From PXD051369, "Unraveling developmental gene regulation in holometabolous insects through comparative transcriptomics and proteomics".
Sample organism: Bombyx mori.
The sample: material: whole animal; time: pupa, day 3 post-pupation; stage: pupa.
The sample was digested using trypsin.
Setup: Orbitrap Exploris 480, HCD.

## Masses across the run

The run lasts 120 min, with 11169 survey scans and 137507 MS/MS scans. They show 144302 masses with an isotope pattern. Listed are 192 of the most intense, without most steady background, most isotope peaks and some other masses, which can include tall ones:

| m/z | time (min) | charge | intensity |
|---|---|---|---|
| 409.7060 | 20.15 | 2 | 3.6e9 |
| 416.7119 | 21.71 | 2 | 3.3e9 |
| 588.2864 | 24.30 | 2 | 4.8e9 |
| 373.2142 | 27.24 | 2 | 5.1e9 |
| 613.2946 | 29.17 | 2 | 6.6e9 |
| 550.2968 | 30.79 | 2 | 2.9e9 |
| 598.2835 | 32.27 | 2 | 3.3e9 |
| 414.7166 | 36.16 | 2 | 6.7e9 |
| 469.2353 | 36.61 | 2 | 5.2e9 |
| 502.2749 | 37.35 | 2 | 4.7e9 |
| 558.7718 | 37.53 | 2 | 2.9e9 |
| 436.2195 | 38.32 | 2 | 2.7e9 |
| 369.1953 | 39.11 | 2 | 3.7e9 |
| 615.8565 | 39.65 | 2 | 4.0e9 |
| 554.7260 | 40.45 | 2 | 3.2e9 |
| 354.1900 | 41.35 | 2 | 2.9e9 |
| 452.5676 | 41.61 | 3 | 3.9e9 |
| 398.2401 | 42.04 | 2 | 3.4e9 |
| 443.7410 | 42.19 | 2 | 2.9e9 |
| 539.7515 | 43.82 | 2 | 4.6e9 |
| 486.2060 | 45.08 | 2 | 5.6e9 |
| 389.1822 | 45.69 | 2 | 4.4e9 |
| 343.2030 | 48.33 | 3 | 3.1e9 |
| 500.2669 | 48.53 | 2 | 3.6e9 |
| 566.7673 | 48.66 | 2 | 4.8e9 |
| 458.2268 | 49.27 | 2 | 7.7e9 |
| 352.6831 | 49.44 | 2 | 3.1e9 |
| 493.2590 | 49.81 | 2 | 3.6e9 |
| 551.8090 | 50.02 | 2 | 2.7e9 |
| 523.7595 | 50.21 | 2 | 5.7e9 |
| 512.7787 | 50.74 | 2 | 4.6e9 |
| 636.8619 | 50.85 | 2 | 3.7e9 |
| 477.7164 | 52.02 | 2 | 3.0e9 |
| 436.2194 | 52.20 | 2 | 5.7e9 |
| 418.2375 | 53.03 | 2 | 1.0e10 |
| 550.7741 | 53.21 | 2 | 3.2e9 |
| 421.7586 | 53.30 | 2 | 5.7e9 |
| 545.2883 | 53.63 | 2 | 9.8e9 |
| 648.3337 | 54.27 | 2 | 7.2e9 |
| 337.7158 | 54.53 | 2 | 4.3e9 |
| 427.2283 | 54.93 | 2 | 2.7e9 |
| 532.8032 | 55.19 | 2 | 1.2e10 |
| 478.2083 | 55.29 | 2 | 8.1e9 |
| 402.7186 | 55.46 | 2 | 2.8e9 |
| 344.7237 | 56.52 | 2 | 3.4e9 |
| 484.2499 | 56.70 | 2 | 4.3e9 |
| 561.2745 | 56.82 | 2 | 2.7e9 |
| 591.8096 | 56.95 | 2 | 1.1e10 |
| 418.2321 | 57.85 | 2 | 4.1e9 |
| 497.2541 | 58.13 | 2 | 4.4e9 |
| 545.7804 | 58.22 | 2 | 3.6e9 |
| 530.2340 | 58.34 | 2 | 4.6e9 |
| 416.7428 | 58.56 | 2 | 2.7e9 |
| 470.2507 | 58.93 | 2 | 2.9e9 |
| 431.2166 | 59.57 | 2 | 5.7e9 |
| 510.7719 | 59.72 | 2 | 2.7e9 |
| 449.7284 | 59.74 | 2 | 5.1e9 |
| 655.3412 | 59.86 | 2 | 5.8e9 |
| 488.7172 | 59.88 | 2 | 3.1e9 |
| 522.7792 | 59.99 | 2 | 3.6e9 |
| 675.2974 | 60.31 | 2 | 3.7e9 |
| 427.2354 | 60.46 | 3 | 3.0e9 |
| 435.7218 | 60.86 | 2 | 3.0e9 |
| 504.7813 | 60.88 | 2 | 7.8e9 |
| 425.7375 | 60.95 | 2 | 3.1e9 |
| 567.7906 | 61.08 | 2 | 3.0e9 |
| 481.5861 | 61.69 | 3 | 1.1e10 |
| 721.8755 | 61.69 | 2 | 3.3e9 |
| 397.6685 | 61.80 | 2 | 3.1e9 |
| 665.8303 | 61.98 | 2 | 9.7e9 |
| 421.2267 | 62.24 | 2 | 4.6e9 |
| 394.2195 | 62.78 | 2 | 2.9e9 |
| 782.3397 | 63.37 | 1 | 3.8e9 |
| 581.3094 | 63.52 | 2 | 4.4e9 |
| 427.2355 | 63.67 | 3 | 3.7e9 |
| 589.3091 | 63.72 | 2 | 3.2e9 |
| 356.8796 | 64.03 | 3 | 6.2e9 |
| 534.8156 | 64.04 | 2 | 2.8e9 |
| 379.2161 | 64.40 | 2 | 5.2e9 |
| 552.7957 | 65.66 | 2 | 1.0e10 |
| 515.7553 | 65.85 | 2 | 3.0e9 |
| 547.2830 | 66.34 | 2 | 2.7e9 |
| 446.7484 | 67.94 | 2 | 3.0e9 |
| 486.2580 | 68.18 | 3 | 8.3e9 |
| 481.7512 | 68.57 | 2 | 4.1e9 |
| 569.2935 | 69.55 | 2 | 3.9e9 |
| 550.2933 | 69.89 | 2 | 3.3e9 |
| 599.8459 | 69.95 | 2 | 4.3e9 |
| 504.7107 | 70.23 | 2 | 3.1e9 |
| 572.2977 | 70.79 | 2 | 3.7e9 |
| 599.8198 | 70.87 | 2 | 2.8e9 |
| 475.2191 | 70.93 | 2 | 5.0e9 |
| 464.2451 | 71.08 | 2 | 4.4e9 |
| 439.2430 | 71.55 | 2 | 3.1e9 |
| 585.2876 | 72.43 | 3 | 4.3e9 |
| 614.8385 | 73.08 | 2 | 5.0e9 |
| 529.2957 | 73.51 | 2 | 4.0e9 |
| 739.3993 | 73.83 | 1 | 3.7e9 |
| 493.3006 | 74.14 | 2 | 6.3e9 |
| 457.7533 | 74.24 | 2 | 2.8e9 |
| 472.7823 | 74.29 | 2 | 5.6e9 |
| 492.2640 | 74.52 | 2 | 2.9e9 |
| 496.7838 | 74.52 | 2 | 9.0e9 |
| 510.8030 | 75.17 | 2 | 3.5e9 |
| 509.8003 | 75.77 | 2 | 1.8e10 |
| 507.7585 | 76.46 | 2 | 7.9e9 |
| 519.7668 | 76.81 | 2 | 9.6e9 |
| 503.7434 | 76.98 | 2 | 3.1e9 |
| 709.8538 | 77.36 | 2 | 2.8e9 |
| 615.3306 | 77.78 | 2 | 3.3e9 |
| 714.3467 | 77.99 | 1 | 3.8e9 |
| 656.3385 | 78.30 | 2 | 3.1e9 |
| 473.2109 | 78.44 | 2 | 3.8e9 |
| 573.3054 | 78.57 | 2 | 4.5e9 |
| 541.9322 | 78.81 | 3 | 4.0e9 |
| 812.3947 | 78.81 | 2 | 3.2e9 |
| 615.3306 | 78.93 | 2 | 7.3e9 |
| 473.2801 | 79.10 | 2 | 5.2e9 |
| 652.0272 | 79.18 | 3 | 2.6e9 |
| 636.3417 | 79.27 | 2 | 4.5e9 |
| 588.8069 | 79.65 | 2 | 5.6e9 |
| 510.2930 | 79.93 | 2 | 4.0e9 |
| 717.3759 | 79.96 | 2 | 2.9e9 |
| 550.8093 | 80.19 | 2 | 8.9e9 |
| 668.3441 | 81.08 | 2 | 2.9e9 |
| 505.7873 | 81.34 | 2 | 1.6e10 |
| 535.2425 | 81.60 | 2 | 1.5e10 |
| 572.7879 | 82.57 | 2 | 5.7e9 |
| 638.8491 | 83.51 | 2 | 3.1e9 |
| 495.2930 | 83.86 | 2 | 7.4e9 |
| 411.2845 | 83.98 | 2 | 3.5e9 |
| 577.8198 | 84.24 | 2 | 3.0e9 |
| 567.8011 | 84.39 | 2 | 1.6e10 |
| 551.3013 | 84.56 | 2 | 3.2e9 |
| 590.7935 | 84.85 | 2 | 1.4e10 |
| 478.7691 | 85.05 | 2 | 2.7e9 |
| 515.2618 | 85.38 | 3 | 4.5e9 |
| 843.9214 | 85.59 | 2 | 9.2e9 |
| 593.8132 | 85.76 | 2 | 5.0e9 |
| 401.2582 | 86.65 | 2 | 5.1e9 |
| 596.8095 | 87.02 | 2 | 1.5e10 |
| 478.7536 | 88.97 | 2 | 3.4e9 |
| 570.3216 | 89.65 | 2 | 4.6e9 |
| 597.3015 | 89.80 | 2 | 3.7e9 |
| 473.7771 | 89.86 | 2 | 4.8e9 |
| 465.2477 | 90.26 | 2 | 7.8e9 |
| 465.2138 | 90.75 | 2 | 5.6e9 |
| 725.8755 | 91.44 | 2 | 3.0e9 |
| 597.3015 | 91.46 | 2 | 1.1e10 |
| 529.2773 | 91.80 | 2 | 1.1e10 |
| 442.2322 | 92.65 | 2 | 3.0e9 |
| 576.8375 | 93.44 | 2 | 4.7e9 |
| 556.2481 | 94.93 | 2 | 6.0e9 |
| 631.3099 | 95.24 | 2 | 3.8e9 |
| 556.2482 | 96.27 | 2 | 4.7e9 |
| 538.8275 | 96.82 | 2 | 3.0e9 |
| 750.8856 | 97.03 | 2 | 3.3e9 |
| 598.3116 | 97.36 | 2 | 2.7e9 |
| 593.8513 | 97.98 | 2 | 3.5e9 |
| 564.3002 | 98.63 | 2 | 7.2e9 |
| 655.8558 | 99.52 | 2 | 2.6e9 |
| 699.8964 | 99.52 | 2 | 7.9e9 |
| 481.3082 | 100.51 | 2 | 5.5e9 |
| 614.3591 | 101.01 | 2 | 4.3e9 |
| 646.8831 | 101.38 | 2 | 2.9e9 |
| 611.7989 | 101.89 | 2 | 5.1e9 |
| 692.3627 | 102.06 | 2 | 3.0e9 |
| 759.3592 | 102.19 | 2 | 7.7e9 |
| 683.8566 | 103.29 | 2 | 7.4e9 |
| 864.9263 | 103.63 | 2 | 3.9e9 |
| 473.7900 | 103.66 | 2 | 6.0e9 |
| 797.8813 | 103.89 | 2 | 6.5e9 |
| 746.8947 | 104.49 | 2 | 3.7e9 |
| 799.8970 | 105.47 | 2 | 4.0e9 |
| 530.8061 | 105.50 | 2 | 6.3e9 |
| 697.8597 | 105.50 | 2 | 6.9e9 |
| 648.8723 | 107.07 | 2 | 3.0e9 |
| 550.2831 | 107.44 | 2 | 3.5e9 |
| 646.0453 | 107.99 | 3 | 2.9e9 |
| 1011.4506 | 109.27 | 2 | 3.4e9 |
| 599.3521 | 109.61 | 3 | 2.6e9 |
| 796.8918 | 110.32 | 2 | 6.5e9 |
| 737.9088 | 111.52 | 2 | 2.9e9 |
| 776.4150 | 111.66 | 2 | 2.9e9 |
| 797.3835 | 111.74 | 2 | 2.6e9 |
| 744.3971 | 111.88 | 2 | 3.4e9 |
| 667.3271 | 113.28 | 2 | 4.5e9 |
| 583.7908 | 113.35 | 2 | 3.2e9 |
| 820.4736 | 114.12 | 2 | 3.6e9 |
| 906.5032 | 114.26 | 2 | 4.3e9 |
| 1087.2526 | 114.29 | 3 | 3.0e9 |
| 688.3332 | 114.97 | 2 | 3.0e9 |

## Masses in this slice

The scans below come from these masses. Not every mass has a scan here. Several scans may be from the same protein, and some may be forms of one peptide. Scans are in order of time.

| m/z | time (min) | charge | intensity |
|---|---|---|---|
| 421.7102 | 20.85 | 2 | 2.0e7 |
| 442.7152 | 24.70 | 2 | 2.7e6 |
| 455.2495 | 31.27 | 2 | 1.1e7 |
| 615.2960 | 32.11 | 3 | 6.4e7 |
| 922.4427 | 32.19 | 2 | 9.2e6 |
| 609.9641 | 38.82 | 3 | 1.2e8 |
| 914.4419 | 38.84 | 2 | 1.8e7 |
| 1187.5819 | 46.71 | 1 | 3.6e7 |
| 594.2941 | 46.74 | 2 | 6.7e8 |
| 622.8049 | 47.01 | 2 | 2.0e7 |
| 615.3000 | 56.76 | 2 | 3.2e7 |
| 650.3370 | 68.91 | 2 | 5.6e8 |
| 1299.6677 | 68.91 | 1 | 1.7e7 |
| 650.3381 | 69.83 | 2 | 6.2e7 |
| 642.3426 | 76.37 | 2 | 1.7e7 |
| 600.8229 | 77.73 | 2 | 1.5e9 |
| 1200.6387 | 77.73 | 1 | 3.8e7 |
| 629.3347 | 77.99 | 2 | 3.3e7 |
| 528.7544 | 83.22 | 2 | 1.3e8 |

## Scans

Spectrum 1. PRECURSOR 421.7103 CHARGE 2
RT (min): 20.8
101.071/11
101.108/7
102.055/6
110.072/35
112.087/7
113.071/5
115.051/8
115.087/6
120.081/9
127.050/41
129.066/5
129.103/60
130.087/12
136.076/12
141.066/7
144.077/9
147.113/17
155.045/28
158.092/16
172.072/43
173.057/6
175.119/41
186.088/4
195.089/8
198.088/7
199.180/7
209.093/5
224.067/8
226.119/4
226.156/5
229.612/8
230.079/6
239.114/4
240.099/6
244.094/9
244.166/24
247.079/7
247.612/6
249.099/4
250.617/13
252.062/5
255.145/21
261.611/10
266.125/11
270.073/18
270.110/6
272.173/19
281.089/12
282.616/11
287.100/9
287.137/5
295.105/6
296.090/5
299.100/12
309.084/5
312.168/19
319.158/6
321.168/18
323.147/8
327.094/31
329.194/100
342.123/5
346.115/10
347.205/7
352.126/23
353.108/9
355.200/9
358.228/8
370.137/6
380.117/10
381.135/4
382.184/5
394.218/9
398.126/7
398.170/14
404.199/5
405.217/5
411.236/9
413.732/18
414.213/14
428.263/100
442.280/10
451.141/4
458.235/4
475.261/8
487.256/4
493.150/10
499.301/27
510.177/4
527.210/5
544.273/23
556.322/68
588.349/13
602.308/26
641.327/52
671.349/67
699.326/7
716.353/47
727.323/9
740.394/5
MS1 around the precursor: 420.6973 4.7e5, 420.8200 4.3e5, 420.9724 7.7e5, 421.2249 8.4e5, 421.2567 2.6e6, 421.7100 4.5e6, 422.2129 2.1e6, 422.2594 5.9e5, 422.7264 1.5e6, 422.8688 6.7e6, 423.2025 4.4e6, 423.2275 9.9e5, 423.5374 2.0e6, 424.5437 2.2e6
Leading candidate: GNDGAVGPR - 0.99
Peak labels:
175.119 y1
272.173 y2
329.194 y3
428.263 y4
499.301 y5
556.322 y6
671.349 y7
172.072 b2
287.100 b3
158.092 y1-NH3
255.145 y2-NH3
312.168 y3-NH3
411.236 y4-NH3
155.045 b2-NH3
270.073 b3-NH3
327.094 b4-NH3
144.077 a2
101.071 int. GA-CO
129.066 int. GA
173.057 int. DG
230.079 int. ND
244.094 int. DGA
112.087 Imm-R-NH3

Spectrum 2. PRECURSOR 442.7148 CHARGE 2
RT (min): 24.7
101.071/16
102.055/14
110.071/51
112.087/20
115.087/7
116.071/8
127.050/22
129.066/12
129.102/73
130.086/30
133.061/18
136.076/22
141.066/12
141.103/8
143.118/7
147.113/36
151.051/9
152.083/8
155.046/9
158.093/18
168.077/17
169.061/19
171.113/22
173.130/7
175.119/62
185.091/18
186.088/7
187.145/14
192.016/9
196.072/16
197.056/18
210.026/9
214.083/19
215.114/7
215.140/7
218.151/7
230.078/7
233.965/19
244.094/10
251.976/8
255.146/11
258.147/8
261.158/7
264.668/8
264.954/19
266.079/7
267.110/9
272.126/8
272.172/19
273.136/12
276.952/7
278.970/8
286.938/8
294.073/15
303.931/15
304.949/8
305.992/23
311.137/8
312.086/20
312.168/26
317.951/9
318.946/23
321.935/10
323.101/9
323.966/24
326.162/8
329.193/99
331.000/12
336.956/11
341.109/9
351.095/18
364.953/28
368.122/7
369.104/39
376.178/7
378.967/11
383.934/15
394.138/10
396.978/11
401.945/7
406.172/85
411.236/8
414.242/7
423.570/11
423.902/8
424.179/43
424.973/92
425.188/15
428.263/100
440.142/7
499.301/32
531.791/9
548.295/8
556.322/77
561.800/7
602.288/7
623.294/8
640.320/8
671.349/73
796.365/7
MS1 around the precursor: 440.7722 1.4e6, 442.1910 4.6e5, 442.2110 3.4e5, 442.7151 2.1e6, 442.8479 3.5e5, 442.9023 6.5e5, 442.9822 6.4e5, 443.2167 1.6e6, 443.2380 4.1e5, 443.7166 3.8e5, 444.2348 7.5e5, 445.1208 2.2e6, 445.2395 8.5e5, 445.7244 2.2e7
Against scan 1, the neutral mass is about 42.01 Da heavier. Shared peaks include scan 1's y1, y2, y3, y4, y5, y6 and y7. Moved by the same mass: scan 1's b2 to 214.083.
Leading candidate: (+42.01)-GNDGAVGPR - 0.65
Peak labels:
175.119 y1
272.172 y2
329.193 y3
428.263 y4
499.301 y5
556.322 y6
671.349 y7
214.083 b2
158.093 y1-NH3
255.146 y2-NH3
312.168 y3-NH3
411.236 y4-NH3
196.072 b2-H2O
197.056 b2-NH3
312.086 b3-NH3
368.122 b4-H2O
369.104 b4-NH3
440.142 b5-NH3
186.088 a2
244.094 int. DGA
112.087 Imm-R-NH3

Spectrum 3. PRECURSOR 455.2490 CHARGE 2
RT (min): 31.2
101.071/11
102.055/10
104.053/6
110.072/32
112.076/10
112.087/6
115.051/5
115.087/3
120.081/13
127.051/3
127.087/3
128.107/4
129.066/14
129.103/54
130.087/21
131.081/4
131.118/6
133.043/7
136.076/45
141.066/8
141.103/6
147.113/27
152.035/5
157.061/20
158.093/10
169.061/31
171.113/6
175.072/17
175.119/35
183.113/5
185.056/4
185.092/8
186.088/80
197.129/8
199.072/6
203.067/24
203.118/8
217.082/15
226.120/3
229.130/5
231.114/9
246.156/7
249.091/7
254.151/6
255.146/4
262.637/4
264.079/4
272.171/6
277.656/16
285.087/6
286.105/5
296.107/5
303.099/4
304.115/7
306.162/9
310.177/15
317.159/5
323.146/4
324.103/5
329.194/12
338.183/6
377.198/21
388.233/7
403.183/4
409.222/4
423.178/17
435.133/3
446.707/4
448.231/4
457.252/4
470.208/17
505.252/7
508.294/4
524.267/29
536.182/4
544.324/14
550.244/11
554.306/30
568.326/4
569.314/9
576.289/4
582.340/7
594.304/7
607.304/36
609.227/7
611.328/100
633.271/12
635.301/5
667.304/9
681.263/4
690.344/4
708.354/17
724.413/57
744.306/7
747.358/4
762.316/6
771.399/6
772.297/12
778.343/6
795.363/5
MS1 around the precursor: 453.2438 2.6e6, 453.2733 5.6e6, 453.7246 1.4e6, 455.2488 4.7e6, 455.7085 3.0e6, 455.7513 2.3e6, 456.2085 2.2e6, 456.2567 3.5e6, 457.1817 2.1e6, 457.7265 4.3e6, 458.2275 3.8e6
Leading candidate: GQIGPQGPR - 0.99
Peak labels:
175.119 y1
272.171 y2
329.194 y3
457.252 y4
229.130 y4 2+
554.306 y5
277.656 y5 2+
611.328 y6
724.413 y7
186.088 b2
255.146 y2-NH3
594.304 y6-NH3
169.061 b2-NH3
338.183 b4-H2O
158.093 a2
101.071 Imm-Q
112.087 Imm-R-NH3

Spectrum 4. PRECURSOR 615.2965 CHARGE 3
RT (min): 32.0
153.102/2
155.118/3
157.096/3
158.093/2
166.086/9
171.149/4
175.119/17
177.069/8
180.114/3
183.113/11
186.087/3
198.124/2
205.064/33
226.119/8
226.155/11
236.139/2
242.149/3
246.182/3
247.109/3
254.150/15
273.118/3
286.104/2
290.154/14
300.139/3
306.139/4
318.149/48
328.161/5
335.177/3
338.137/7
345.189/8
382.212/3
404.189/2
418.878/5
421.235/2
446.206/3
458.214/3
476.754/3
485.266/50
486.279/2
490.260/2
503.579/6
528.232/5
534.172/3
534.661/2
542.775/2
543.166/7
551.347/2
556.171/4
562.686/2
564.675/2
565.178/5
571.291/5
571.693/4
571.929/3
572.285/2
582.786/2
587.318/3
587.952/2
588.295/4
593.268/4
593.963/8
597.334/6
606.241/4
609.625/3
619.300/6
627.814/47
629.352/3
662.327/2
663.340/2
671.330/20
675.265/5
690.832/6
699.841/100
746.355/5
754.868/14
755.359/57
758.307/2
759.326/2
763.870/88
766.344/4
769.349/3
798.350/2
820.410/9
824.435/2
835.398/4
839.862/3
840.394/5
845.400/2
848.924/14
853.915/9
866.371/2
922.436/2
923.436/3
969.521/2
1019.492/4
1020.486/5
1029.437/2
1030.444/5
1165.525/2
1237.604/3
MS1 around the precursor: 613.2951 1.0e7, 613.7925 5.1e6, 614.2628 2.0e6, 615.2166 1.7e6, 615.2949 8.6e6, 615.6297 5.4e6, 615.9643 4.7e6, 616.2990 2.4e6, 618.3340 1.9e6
Leading candidate: M(+15.99)GIQGSP(+15.99)GDQGRP(+15.99)GIP(+15.99)GR - 0.75
Peak labels:
175.119 y1
345.189 y3
421.235 y8 2+
969.521 y9
485.266 y9 2+
542.775 y10 2+
571.291 y11 2+
627.814 y12 2+
671.330 y13 2+
699.841 y14 2+
763.870 y15 2+
820.410 y16 2+
848.924 y17 2+
205.064 b2
318.149 b3
446.206 b4
158.093 y1-NH3
328.161 y3-NH3
824.435 y8-NH3
476.754 y9-NH3 2+
1237.604 y12-NH3
619.300 y12-NH3 2+
662.327 y13-H2O 2+
690.832 y14-H2O 2+
754.868 y15-H2O 2+
755.359 y15-NH3 2+
254.150 b3-CH4SO
300.139 b3-H2O
382.212 b4-CH4SO
177.069 a2
290.154 a3
593.963 precursor-CH4SO 3+
609.625 precursor-NH3 3+
922.436 precursor 2+
186.087 int. QG
242.149 int. IQ
273.118 int. QGS
286.104 int. P(+15.99)GD

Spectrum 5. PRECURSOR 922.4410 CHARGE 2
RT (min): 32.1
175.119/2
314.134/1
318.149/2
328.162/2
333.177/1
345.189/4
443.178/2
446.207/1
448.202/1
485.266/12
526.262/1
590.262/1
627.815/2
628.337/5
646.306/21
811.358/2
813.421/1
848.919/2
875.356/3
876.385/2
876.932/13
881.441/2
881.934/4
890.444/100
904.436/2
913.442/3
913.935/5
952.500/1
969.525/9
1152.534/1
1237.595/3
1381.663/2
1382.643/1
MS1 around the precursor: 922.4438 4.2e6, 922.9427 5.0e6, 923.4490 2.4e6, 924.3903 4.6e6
Leading candidate: M(+15.99)GIQGSP(+15.99)GDQGRP(+15.99)GIP(+15.99)GR - 0.40
Peak labels:
175.119 y1
345.189 y3
628.337 y6
969.525 y9
485.266 y9 2+
627.815 y12 2+
848.919 y17 2+
318.149 b3
446.207 b4
590.262 b6
875.356 b9
328.162 y3-NH3
952.500 y9-NH3
1237.595 y12-NH3
526.262 b6-CH4SO
811.358 b9-CH4SO
890.444 precursor-CH4SO 2+
913.442 precursor-H2O 2+
913.935 precursor-NH3 2+

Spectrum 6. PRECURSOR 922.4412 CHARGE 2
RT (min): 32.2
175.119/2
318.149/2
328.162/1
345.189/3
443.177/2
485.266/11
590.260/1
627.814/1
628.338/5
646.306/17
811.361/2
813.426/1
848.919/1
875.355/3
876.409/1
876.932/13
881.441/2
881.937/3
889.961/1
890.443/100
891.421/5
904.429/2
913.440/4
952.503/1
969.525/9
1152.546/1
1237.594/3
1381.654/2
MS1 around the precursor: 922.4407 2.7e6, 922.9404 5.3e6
Leading candidate: M(+15.99)GIQGSP(+15.99)GDQGRP(+15.99)GIP(+15.99)GR - 0.40
Peak labels:
175.119 y1
345.189 y3
628.338 y6
969.525 y9
485.266 y9 2+
627.814 y12 2+
848.919 y17 2+
318.149 b3
590.260 b6
875.355 b9
328.162 y3-NH3
952.503 y9-NH3
1237.594 y12-NH3
1381.654 y14-NH3
811.361 b9-CH4SO
1152.546 b12-CH4SO
890.443 precursor-CH4SO 2+
913.440 precursor-H2O 2+

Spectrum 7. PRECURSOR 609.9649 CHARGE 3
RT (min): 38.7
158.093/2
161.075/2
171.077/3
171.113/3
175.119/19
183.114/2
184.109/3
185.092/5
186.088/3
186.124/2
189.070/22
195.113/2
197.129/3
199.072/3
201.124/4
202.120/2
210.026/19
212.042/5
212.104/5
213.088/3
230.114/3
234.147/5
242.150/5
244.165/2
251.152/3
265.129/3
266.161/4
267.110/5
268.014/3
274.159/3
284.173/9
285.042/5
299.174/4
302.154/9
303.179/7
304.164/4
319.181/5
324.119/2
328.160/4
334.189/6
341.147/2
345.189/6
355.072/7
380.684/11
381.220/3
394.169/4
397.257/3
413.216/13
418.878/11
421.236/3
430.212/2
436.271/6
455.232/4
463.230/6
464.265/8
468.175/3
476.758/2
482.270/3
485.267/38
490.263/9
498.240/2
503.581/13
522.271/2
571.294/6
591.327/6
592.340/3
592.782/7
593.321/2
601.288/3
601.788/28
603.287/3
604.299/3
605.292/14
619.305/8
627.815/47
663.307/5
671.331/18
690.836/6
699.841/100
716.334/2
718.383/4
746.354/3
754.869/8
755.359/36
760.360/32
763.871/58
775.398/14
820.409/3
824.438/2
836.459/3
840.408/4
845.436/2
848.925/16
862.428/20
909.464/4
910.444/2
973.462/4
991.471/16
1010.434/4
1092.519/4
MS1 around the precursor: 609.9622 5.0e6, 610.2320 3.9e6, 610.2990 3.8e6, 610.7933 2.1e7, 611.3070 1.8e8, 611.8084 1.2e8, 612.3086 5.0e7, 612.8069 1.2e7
Leading candidate: MGIQGSP(+15.99)GDQGRP(+15.99)GIP(+15.99)GR - 0.75
Peak labels:
175.119 y1
345.189 y3
421.236 y8 2+
485.267 y9 2+
571.294 y11 2+
627.815 y12 2+
671.331 y13 2+
699.841 y14 2+
763.871 y15 2+
820.409 y16 2+
848.925 y17 2+
189.070 b2
302.154 b3
430.212 b4
158.093 y1-NH3
328.160 y3-NH3
824.438 y8-NH3
476.758 y9-NH3 2+
619.305 y12-NH3 2+
690.836 y14-H2O 2+
754.869 y15-H2O 2+
755.359 y15-NH3 2+
840.408 y17-NH3 2+
161.075 a2
274.159 a3
171.077 int. P(+15.99)G
171.113 int. GI
186.088 int. QG
242.150 int. IQ
299.174 int. GIQ

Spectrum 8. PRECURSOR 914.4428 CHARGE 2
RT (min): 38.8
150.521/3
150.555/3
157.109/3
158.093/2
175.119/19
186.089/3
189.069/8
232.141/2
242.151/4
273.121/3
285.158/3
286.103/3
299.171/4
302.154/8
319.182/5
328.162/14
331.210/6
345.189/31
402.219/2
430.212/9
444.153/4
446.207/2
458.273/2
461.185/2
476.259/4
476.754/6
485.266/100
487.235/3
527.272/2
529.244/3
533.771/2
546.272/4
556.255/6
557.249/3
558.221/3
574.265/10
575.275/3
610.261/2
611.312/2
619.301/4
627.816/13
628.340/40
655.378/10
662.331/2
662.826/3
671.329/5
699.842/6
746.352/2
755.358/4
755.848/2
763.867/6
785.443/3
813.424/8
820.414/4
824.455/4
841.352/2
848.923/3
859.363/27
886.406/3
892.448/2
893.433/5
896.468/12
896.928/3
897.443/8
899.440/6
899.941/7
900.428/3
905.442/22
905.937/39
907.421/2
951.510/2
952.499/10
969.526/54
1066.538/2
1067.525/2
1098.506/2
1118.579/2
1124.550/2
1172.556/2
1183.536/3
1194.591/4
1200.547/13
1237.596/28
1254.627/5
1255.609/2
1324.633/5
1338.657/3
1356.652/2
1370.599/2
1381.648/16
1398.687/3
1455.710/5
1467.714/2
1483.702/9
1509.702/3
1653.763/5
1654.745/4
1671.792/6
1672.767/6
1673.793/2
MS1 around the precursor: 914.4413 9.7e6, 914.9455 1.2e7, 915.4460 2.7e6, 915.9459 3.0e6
Leading candidate: MGIQGSP(+15.99)GDQGRP(+15.99)GIP(+15.99)GR - 0.75
Peak labels:
175.119 y1
232.141 y2
345.189 y3
458.273 y4
628.340 y6
969.526 y9
485.266 y9 2+
1254.627 y12
627.816 y12 2+
671.329 y13 2+
1398.687 y14
699.842 y14 2+
763.867 y15 2+
820.414 y16 2+
848.923 y17 2+
189.069 b2
302.154 b3
430.212 b4
487.235 b5
574.265 b6
859.363 b9
1200.547 b12
1483.702 b15
1653.763 b17
157.109 y1-H2O
158.093 y1-NH3
328.162 y3-NH3
611.312 y6-NH3
952.499 y9-NH3
476.754 y9-NH3 2+
1066.538 y10-H2O
1067.525 y10-NH3
533.771 y10-H2O 2+
1124.550 y11-NH3
1237.596 y12-NH3
619.301 y12-NH3 2+
1324.633 y13-NH3
662.331 y13-H2O 2+
1381.648 y14-NH3
1509.702 y15-NH3
755.358 y15-NH3 2+
556.255 b6-H2O
841.352 b9-H2O
402.219 a4
546.272 a6
1172.556 a12
1455.710 a15
905.442 precursor-H2O 2+
905.937 precursor-NH3 2+
186.089 int. QG
242.151 int. IQ
273.121 int. QGS
286.103 int. P(+15.99)GD
299.171 int. GIQ

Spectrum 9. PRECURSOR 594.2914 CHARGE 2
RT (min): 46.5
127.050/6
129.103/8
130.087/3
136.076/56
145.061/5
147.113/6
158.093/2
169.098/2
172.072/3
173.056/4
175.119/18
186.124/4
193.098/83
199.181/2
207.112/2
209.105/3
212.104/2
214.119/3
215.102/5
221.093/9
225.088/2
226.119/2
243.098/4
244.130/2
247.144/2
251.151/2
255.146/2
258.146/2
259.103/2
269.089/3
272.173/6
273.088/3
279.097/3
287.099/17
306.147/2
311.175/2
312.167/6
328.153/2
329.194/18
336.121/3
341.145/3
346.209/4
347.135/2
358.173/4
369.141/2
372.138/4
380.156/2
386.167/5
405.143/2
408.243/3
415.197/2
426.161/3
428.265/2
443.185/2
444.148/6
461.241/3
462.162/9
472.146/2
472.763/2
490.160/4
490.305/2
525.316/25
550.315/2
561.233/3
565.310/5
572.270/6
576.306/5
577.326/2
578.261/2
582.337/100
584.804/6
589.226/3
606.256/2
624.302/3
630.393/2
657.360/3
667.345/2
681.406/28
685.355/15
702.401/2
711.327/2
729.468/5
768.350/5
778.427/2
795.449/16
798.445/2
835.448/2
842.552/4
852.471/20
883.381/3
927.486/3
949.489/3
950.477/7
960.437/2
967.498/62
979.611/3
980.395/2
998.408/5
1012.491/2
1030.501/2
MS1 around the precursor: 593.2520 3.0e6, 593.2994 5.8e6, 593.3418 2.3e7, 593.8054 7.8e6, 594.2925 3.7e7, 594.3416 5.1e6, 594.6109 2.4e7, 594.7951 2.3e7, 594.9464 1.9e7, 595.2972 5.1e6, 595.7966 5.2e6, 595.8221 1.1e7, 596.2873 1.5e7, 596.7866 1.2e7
Leading candidate: GYDGNVGPVGPR - 0.90
Peak labels:
175.119 y1
272.173 y2
329.194 y3
428.265 y4
525.316 y5
582.337 y6
681.406 y7
795.449 y8
852.471 y9
967.498 y10
221.093 b2
336.121 b3
606.256 b6
158.093 y1-NH3
255.146 y2-NH3
312.167 y3-NH3
565.310 y6-NH3
778.427 y8-NH3
835.448 y9-NH3
949.489 y10-H2O
950.477 y10-NH3
490.160 b5-NH3
589.226 b6-NH3
193.098 a2
578.261 a6
145.061 int. DG-CO
172.072 int. GN
173.056 int. DG
186.124 int. NV-CO
214.119 int. NV
279.097 int. YD
287.099 int. DGN
311.175 int. GPVG
386.167 int. DGNV
136.076 Imm-Y

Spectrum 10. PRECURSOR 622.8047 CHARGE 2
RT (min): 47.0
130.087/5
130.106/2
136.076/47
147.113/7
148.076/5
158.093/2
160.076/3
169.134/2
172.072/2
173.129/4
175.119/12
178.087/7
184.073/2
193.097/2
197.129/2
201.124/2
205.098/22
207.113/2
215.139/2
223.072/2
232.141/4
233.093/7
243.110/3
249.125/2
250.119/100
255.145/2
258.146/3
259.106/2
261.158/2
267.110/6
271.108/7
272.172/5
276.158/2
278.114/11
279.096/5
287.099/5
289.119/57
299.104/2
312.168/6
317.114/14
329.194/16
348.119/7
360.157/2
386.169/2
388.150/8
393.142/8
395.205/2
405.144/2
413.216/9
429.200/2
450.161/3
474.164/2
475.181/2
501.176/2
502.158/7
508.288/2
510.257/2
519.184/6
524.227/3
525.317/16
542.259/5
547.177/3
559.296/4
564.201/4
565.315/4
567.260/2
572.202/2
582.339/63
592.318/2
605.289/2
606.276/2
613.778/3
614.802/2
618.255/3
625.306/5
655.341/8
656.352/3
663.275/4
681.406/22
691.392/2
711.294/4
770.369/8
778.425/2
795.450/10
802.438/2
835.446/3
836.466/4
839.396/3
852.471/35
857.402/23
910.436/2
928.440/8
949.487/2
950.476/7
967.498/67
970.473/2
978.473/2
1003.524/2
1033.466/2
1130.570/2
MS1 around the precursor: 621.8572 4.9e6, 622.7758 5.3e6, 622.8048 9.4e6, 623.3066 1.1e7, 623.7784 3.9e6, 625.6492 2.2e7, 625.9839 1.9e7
Relative to scan 9, this peptide measures about 57.03 Da heavier. Recurring here: scan 9's y2, y3, y5, y6, y7, y8, y9 and y10. Shifted by that mass: that scan's b2 to 278.114, b3 to 393.142, b6 to 663.275.
Leading candidate: (+57.02)-GYDGNVGPVGPR - 0.80
Peak labels:
175.119 y1
272.172 y2
329.194 y3
525.317 y5
582.339 y6
681.406 y7
795.450 y8
852.471 y9
967.498 y10
1130.570 y11
278.114 b2
393.142 b3
450.161 b4
564.201 b5
663.275 b6
158.093 y1-NH3
255.145 y2-NH3
312.168 y3-NH3
508.288 y5-NH3
565.315 y6-NH3
778.425 y8-NH3
835.446 y9-NH3
949.487 y10-H2O
950.476 y10-NH3
547.177 b5-NH3
250.119 a2
169.134 int. PV-CO
172.072 int. GN
197.129 int. PV
279.096 int. YD
287.099 int. DGN
386.169 int. DGNV
136.076 Imm-Y

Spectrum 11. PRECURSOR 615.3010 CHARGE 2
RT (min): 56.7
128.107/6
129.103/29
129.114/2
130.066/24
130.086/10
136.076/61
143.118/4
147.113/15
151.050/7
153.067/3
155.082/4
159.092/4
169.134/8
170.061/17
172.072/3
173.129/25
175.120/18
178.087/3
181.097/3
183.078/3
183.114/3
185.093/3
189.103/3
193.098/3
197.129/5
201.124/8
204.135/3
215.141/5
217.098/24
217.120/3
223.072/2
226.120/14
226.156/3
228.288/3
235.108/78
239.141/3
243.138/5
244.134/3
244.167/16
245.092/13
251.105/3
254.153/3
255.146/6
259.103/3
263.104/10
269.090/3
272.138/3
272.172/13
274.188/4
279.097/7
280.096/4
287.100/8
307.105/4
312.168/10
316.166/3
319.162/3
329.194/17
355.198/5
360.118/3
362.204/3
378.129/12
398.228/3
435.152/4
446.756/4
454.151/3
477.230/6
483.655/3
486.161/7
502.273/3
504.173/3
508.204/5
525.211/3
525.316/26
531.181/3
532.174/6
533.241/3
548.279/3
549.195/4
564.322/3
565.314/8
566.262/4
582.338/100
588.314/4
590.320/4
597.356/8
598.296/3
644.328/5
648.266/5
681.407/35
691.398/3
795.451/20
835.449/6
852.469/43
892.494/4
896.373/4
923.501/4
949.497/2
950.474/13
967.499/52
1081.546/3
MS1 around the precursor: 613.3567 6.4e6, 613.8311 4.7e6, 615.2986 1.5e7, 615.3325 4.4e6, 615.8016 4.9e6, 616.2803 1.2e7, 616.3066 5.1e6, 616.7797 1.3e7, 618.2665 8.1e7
Relative to scan 9, the neutral mass is about 42.02 Da heavier. Recurring here: scan 9's y2, y3, y5, y6, y7, y8, y9 and y10. Moved by the same mass: that scan's b2 to 263.104, b3 to 378.129, b6 to 648.266.
Leading candidate: (+42.01)-GYDGNVGPVGPR - 0.60
Peak labels:
175.120 y1
272.172 y2
329.194 y3
525.316 y5
582.338 y6
681.407 y7
795.451 y8
398.228 y8 2+
852.469 y9
967.499 y10
263.104 b2
378.129 b3
435.152 b4
549.195 b5
648.266 b6
255.146 y2-NH3
312.168 y3-NH3
565.314 y6-NH3
835.449 y9-NH3
949.497 y10-H2O
950.474 y10-NH3
245.092 b2-H2O
360.118 b3-H2O
531.181 b5-H2O
532.174 b5-NH3
235.108 a2
155.082 int. GP
169.134 int. PV-CO
172.072 int. GN
197.129 int. PV
251.105 int. YD-CO
279.097 int. YD
287.100 int. DGN
129.114 Imm-R
136.076 Imm-Y

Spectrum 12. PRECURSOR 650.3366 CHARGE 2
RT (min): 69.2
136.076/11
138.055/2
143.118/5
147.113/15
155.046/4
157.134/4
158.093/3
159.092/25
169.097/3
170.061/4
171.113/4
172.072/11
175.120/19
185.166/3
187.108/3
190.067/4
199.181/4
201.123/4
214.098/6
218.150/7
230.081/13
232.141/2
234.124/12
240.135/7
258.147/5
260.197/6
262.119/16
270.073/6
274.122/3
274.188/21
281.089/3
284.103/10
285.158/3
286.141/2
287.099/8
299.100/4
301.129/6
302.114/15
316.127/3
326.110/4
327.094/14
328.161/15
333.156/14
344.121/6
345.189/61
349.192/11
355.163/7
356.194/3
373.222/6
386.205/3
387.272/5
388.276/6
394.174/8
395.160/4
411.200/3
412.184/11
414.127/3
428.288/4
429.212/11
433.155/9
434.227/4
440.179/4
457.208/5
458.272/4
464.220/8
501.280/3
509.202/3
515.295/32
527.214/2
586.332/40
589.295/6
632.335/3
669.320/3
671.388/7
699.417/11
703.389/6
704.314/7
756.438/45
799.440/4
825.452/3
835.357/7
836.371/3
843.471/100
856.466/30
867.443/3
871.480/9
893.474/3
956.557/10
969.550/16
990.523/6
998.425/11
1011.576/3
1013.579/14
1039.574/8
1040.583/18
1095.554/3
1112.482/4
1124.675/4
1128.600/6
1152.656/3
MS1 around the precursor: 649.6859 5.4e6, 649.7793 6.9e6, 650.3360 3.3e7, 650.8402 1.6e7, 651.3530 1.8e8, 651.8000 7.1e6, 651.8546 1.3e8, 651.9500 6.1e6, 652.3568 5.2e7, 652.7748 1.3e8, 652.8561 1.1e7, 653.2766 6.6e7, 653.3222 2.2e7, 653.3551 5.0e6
Leading candidate: GNDGLSGLAGIP(+15.99)GR - 0.90
Peak labels:
175.120 y1
232.141 y2
345.189 y3
458.272 y4
515.295 y5
586.332 y6
699.417 y7
756.438 y8
843.471 y9
956.557 y10
1013.579 y11
1128.600 y12
172.072 b2
287.099 b3
344.121 b4
457.208 b5
158.093 y1-NH3
328.161 y3-NH3
155.046 b2-NH3
270.073 b3-NH3
326.110 b4-H2O
327.094 b4-NH3
440.179 b5-NH3
527.214 b6-NH3
316.127 a4
429.212 a5
143.118 int. GL-CO
171.113 int. GL
201.123 int. LS
240.135 int. GLS-H2O
258.147 int. GLS
286.141 int. DGL

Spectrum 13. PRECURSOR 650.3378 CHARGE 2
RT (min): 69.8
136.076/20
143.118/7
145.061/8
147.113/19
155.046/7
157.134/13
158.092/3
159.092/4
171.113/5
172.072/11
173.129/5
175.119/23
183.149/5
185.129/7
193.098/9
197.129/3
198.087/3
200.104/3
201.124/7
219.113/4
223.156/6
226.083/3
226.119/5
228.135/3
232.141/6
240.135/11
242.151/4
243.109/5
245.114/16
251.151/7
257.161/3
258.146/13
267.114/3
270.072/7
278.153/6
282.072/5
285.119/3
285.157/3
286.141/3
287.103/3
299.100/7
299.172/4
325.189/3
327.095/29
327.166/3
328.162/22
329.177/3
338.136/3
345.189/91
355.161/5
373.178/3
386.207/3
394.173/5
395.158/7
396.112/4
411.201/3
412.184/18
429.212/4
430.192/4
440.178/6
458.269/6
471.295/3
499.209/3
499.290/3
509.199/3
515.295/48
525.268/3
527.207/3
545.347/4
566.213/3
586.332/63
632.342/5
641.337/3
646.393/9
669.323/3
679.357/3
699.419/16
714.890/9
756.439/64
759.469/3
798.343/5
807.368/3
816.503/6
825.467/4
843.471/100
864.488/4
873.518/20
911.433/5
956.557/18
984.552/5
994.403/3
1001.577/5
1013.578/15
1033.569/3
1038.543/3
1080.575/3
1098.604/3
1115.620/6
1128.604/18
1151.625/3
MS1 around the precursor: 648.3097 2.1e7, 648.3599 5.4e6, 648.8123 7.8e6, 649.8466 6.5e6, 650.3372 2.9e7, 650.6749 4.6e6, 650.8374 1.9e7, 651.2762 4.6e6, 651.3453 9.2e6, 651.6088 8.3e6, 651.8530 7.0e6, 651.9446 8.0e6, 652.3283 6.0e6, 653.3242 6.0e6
The same precursor as scan 12. The peaks in common include scan 12's y5, y6, y7, y8, y9, y10, y11 and y12.
Leading candidate: GNDGLSGLAGIP(+15.99)GR - 0.90
Peak labels:
175.119 y1
232.141 y2
345.189 y3
458.269 y4
515.295 y5
586.332 y6
699.419 y7
756.439 y8
843.471 y9
956.557 y10
1013.578 y11
1128.604 y12
172.072 b2
287.103 b3
158.092 y1-NH3
328.162 y3-NH3
825.467 y9-H2O
155.046 b2-NH3
270.072 b3-NH3
327.095 b4-NH3
440.178 b5-NH3
527.207 b6-NH3
641.337 precursor-H2O 2+
143.118 int. GL-CO
145.061 int. SG
157.134 int. LA-CO
171.113 int. GL
173.129 int. LS-CO
185.129 int. LA
201.124 int. LS
240.135 int. GLS-H2O
242.151 int. GLA
258.146 int. GLS
286.141 int. DGL
299.172 int. GLAG

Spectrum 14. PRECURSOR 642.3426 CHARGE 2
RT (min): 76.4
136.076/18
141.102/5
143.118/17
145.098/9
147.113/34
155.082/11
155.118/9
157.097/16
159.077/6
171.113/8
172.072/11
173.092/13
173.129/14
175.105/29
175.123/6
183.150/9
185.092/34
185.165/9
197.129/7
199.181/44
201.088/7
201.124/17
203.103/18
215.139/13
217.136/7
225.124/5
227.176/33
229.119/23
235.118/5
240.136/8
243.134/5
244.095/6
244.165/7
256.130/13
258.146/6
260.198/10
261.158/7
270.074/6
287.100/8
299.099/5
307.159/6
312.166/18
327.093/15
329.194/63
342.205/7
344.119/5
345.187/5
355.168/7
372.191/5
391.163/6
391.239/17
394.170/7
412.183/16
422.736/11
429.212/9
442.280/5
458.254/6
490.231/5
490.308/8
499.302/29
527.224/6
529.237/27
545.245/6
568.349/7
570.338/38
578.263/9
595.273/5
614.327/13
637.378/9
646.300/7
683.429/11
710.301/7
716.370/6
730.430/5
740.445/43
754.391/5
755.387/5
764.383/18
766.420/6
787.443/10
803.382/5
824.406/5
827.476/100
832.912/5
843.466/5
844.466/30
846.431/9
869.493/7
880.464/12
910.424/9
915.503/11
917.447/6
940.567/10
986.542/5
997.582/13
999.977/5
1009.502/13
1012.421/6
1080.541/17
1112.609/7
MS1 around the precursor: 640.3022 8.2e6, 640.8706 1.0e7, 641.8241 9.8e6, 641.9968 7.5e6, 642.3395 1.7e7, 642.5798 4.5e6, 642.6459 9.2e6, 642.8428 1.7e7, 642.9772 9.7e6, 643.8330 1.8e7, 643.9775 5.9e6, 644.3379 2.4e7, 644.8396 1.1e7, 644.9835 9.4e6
Compared with scan 12, the neutral mass is about 15.99 Da lighter. The peaks in common include that scan's b2, b3 and b4. Moved by the same mass: scan 12's y3 to 329.194, y4 to 442.280, y5 to 499.302, y6 to 570.338, y7 to 683.429.
Leading candidate: GNDGLSGLAGIPGR - 0.99
Peak labels:
329.194 y3
442.280 y4
499.302 y5
570.338 y6
683.429 y7
740.445 y8
827.476 y9
940.567 y10
997.582 y11
1112.609 y12
172.072 b2
287.100 b3
344.119 b4
312.166 y3-NH3
270.074 b3-NH3
327.093 b4-NH3
240.136 int. GLS-H2O
258.146 int. GLS

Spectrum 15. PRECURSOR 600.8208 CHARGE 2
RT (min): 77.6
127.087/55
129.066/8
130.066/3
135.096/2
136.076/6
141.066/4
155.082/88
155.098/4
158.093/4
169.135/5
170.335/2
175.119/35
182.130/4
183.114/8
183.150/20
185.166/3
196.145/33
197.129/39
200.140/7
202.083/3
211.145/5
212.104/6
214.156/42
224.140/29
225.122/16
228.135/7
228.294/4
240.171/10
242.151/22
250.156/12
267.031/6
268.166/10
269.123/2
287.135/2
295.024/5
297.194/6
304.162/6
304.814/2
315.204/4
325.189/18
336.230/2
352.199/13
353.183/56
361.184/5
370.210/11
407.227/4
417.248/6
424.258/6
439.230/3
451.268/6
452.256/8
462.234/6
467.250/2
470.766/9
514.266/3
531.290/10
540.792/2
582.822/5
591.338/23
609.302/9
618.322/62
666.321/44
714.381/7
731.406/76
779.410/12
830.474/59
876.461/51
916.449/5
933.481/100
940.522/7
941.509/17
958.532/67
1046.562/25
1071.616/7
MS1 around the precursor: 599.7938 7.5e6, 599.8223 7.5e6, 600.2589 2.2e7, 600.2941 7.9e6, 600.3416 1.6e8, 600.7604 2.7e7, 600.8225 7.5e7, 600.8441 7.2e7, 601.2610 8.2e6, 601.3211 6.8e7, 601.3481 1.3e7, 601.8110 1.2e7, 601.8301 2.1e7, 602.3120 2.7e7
Leading candidate: GPIGPIGFTGER - 0.99
Peak labels:
175.119 y1
304.162 y2
361.184 y3
462.234 y4
609.302 y5
666.321 y6
779.410 y7
876.461 y8
933.481 y9
467.250 y9 2+
1046.562 y10
155.082 b2
268.166 b3
325.189 b4
158.093 y1-NH3
287.135 y2-NH3
916.449 y9-NH3
250.156 b3-H2O
127.087 a2
240.171 a3
297.194 a4

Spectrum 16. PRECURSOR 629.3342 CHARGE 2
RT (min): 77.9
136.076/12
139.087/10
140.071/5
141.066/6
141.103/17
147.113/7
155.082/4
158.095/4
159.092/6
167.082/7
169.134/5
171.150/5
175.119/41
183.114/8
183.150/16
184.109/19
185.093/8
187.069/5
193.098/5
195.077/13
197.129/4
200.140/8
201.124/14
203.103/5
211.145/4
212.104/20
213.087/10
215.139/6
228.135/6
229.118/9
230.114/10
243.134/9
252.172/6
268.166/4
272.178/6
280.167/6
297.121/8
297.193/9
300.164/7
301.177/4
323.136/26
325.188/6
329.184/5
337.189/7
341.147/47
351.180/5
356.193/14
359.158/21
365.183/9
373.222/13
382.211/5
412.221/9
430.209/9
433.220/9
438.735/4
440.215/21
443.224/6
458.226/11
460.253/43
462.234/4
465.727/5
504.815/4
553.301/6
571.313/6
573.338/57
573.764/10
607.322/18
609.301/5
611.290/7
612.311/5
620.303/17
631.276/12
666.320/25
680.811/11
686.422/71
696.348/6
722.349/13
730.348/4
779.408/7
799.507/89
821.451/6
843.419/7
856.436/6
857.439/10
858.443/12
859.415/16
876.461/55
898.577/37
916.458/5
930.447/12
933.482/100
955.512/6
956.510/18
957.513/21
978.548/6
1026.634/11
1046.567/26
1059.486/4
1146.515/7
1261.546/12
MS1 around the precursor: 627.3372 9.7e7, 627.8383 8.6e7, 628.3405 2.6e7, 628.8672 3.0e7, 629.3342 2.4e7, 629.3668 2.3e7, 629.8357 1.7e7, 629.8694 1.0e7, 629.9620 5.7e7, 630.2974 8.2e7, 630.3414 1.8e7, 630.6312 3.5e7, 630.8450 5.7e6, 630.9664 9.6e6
Relative to scan 15, the neutral mass is about 57.03 Da heavier. Shared peaks include scan 15's y1, y4, y5, y6, y7, y8, y9 and y10. Moved by the same mass: that scan's b2 to 212.104, b3 to 325.188, b4 to 382.211.
Leading candidate: (+57.02)-GPIGPIGFTGER - 0.65
Peak labels:
175.119 y1
462.234 y4
609.301 y5
666.320 y6
779.408 y7
876.461 y8
438.735 y8 2+
933.482 y9
1046.567 y10
212.104 b2
325.188 b3
382.211 b4
158.095 y1-NH3
858.443 y8-H2O
916.458 y9-NH3
184.109 a2
297.193 a3
268.166 int. PIG

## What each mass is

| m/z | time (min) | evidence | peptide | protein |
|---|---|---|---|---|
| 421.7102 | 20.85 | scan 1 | GNDGAVGPR | Collagen IV NC1 domain-containing protein (A0A8R2M9X2) |
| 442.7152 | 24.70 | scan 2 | (+42.01)-GNDGAVGPR (uncertain) | Collagen IV NC1 domain-containing protein (A0A8R2M9X2), if the peptide is right |
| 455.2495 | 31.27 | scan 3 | GQIGPQGPR | Collagen IV NC1 domain-containing protein (A0A8R2M9X2) |
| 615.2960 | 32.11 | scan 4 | M(+15.99)GIQGSP(+15.99)GDQGRP(+15.99)GIP(+15.99)GR (uncertain) | Collagen IV NC1 domain-containing protein (A0A8R2M9X2), if the peptide is right |
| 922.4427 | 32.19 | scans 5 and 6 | M(+15.99)GIQGSP(+15.99)GDQGRP(+15.99)GIP(+15.99)GR (only a guess) | Collagen IV NC1 domain-containing protein (A0A8R2M9X2), if the peptide is right |
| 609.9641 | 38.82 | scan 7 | MGIQGSP(+15.99)GDQGRP(+15.99)GIP(+15.99)GR (uncertain) | Collagen IV NC1 domain-containing protein (A0A8R2M9X2), if the peptide is right |
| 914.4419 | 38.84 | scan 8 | MGIQGSP(+15.99)GDQGRP(+15.99)GIP(+15.99)GR (uncertain) | Collagen IV NC1 domain-containing protein (A0A8R2M9X2), if the peptide is right |
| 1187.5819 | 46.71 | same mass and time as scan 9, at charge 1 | GYDGNVGPVGPR | Collagen IV NC1 domain-containing protein (A0A8R2M9X2) |
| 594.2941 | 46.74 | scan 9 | GYDGNVGPVGPR | Collagen IV NC1 domain-containing protein (A0A8R2M9X2) |
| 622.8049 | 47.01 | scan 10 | (+57.02)-GYDGNVGPVGPR (uncertain) | Collagen IV NC1 domain-containing protein (A0A8R2M9X2), if the peptide is right |
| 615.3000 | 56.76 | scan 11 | (+42.01)-GYDGNVGPVGPR (uncertain) | Collagen IV NC1 domain-containing protein (A0A8R2M9X2), if the peptide is right |
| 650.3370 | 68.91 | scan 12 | GNDGLSGLAGIP(+15.99)GR | Collagen IV NC1 domain-containing protein (A0A8R2M9X2) |
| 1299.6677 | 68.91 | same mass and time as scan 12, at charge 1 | GNDGLSGLAGIP(+15.99)GR | Collagen IV NC1 domain-containing protein (A0A8R2M9X2) |
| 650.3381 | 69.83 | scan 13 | GNDGLSGLAGIP(+15.99)GR | Collagen IV NC1 domain-containing protein (A0A8R2M9X2) |
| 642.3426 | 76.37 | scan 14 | GNDGLSGLAGIPGR | Collagen IV NC1 domain-containing protein (A0A8R2M9X2) |
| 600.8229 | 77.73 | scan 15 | GPIGPIGFTGER | Collagen IV NC1 domain-containing protein (A0A8R2M9X2) |
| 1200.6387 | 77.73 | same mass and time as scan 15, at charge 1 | GPIGPIGFTGER | Collagen IV NC1 domain-containing protein (A0A8R2M9X2) |
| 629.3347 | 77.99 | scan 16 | (+57.02)-GPIGPIGFTGER (uncertain) | Collagen IV NC1 domain-containing protein (A0A8R2M9X2), if the peptide is right |
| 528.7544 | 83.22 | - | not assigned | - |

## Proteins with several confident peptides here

- Scans 1, 3, 9, 12, 13, 14 and 15: 5 peptides of Collagen IV NC1 domain-containing protein (692625, A0A8R2M9X2). These scans cover residues 148-156, 393-406, 508-519, 620-628 and 632-643 of its 1813 residues. Scans 2, 4, 5, 6, 7, 8, 10, 11 and 16 may belong here too.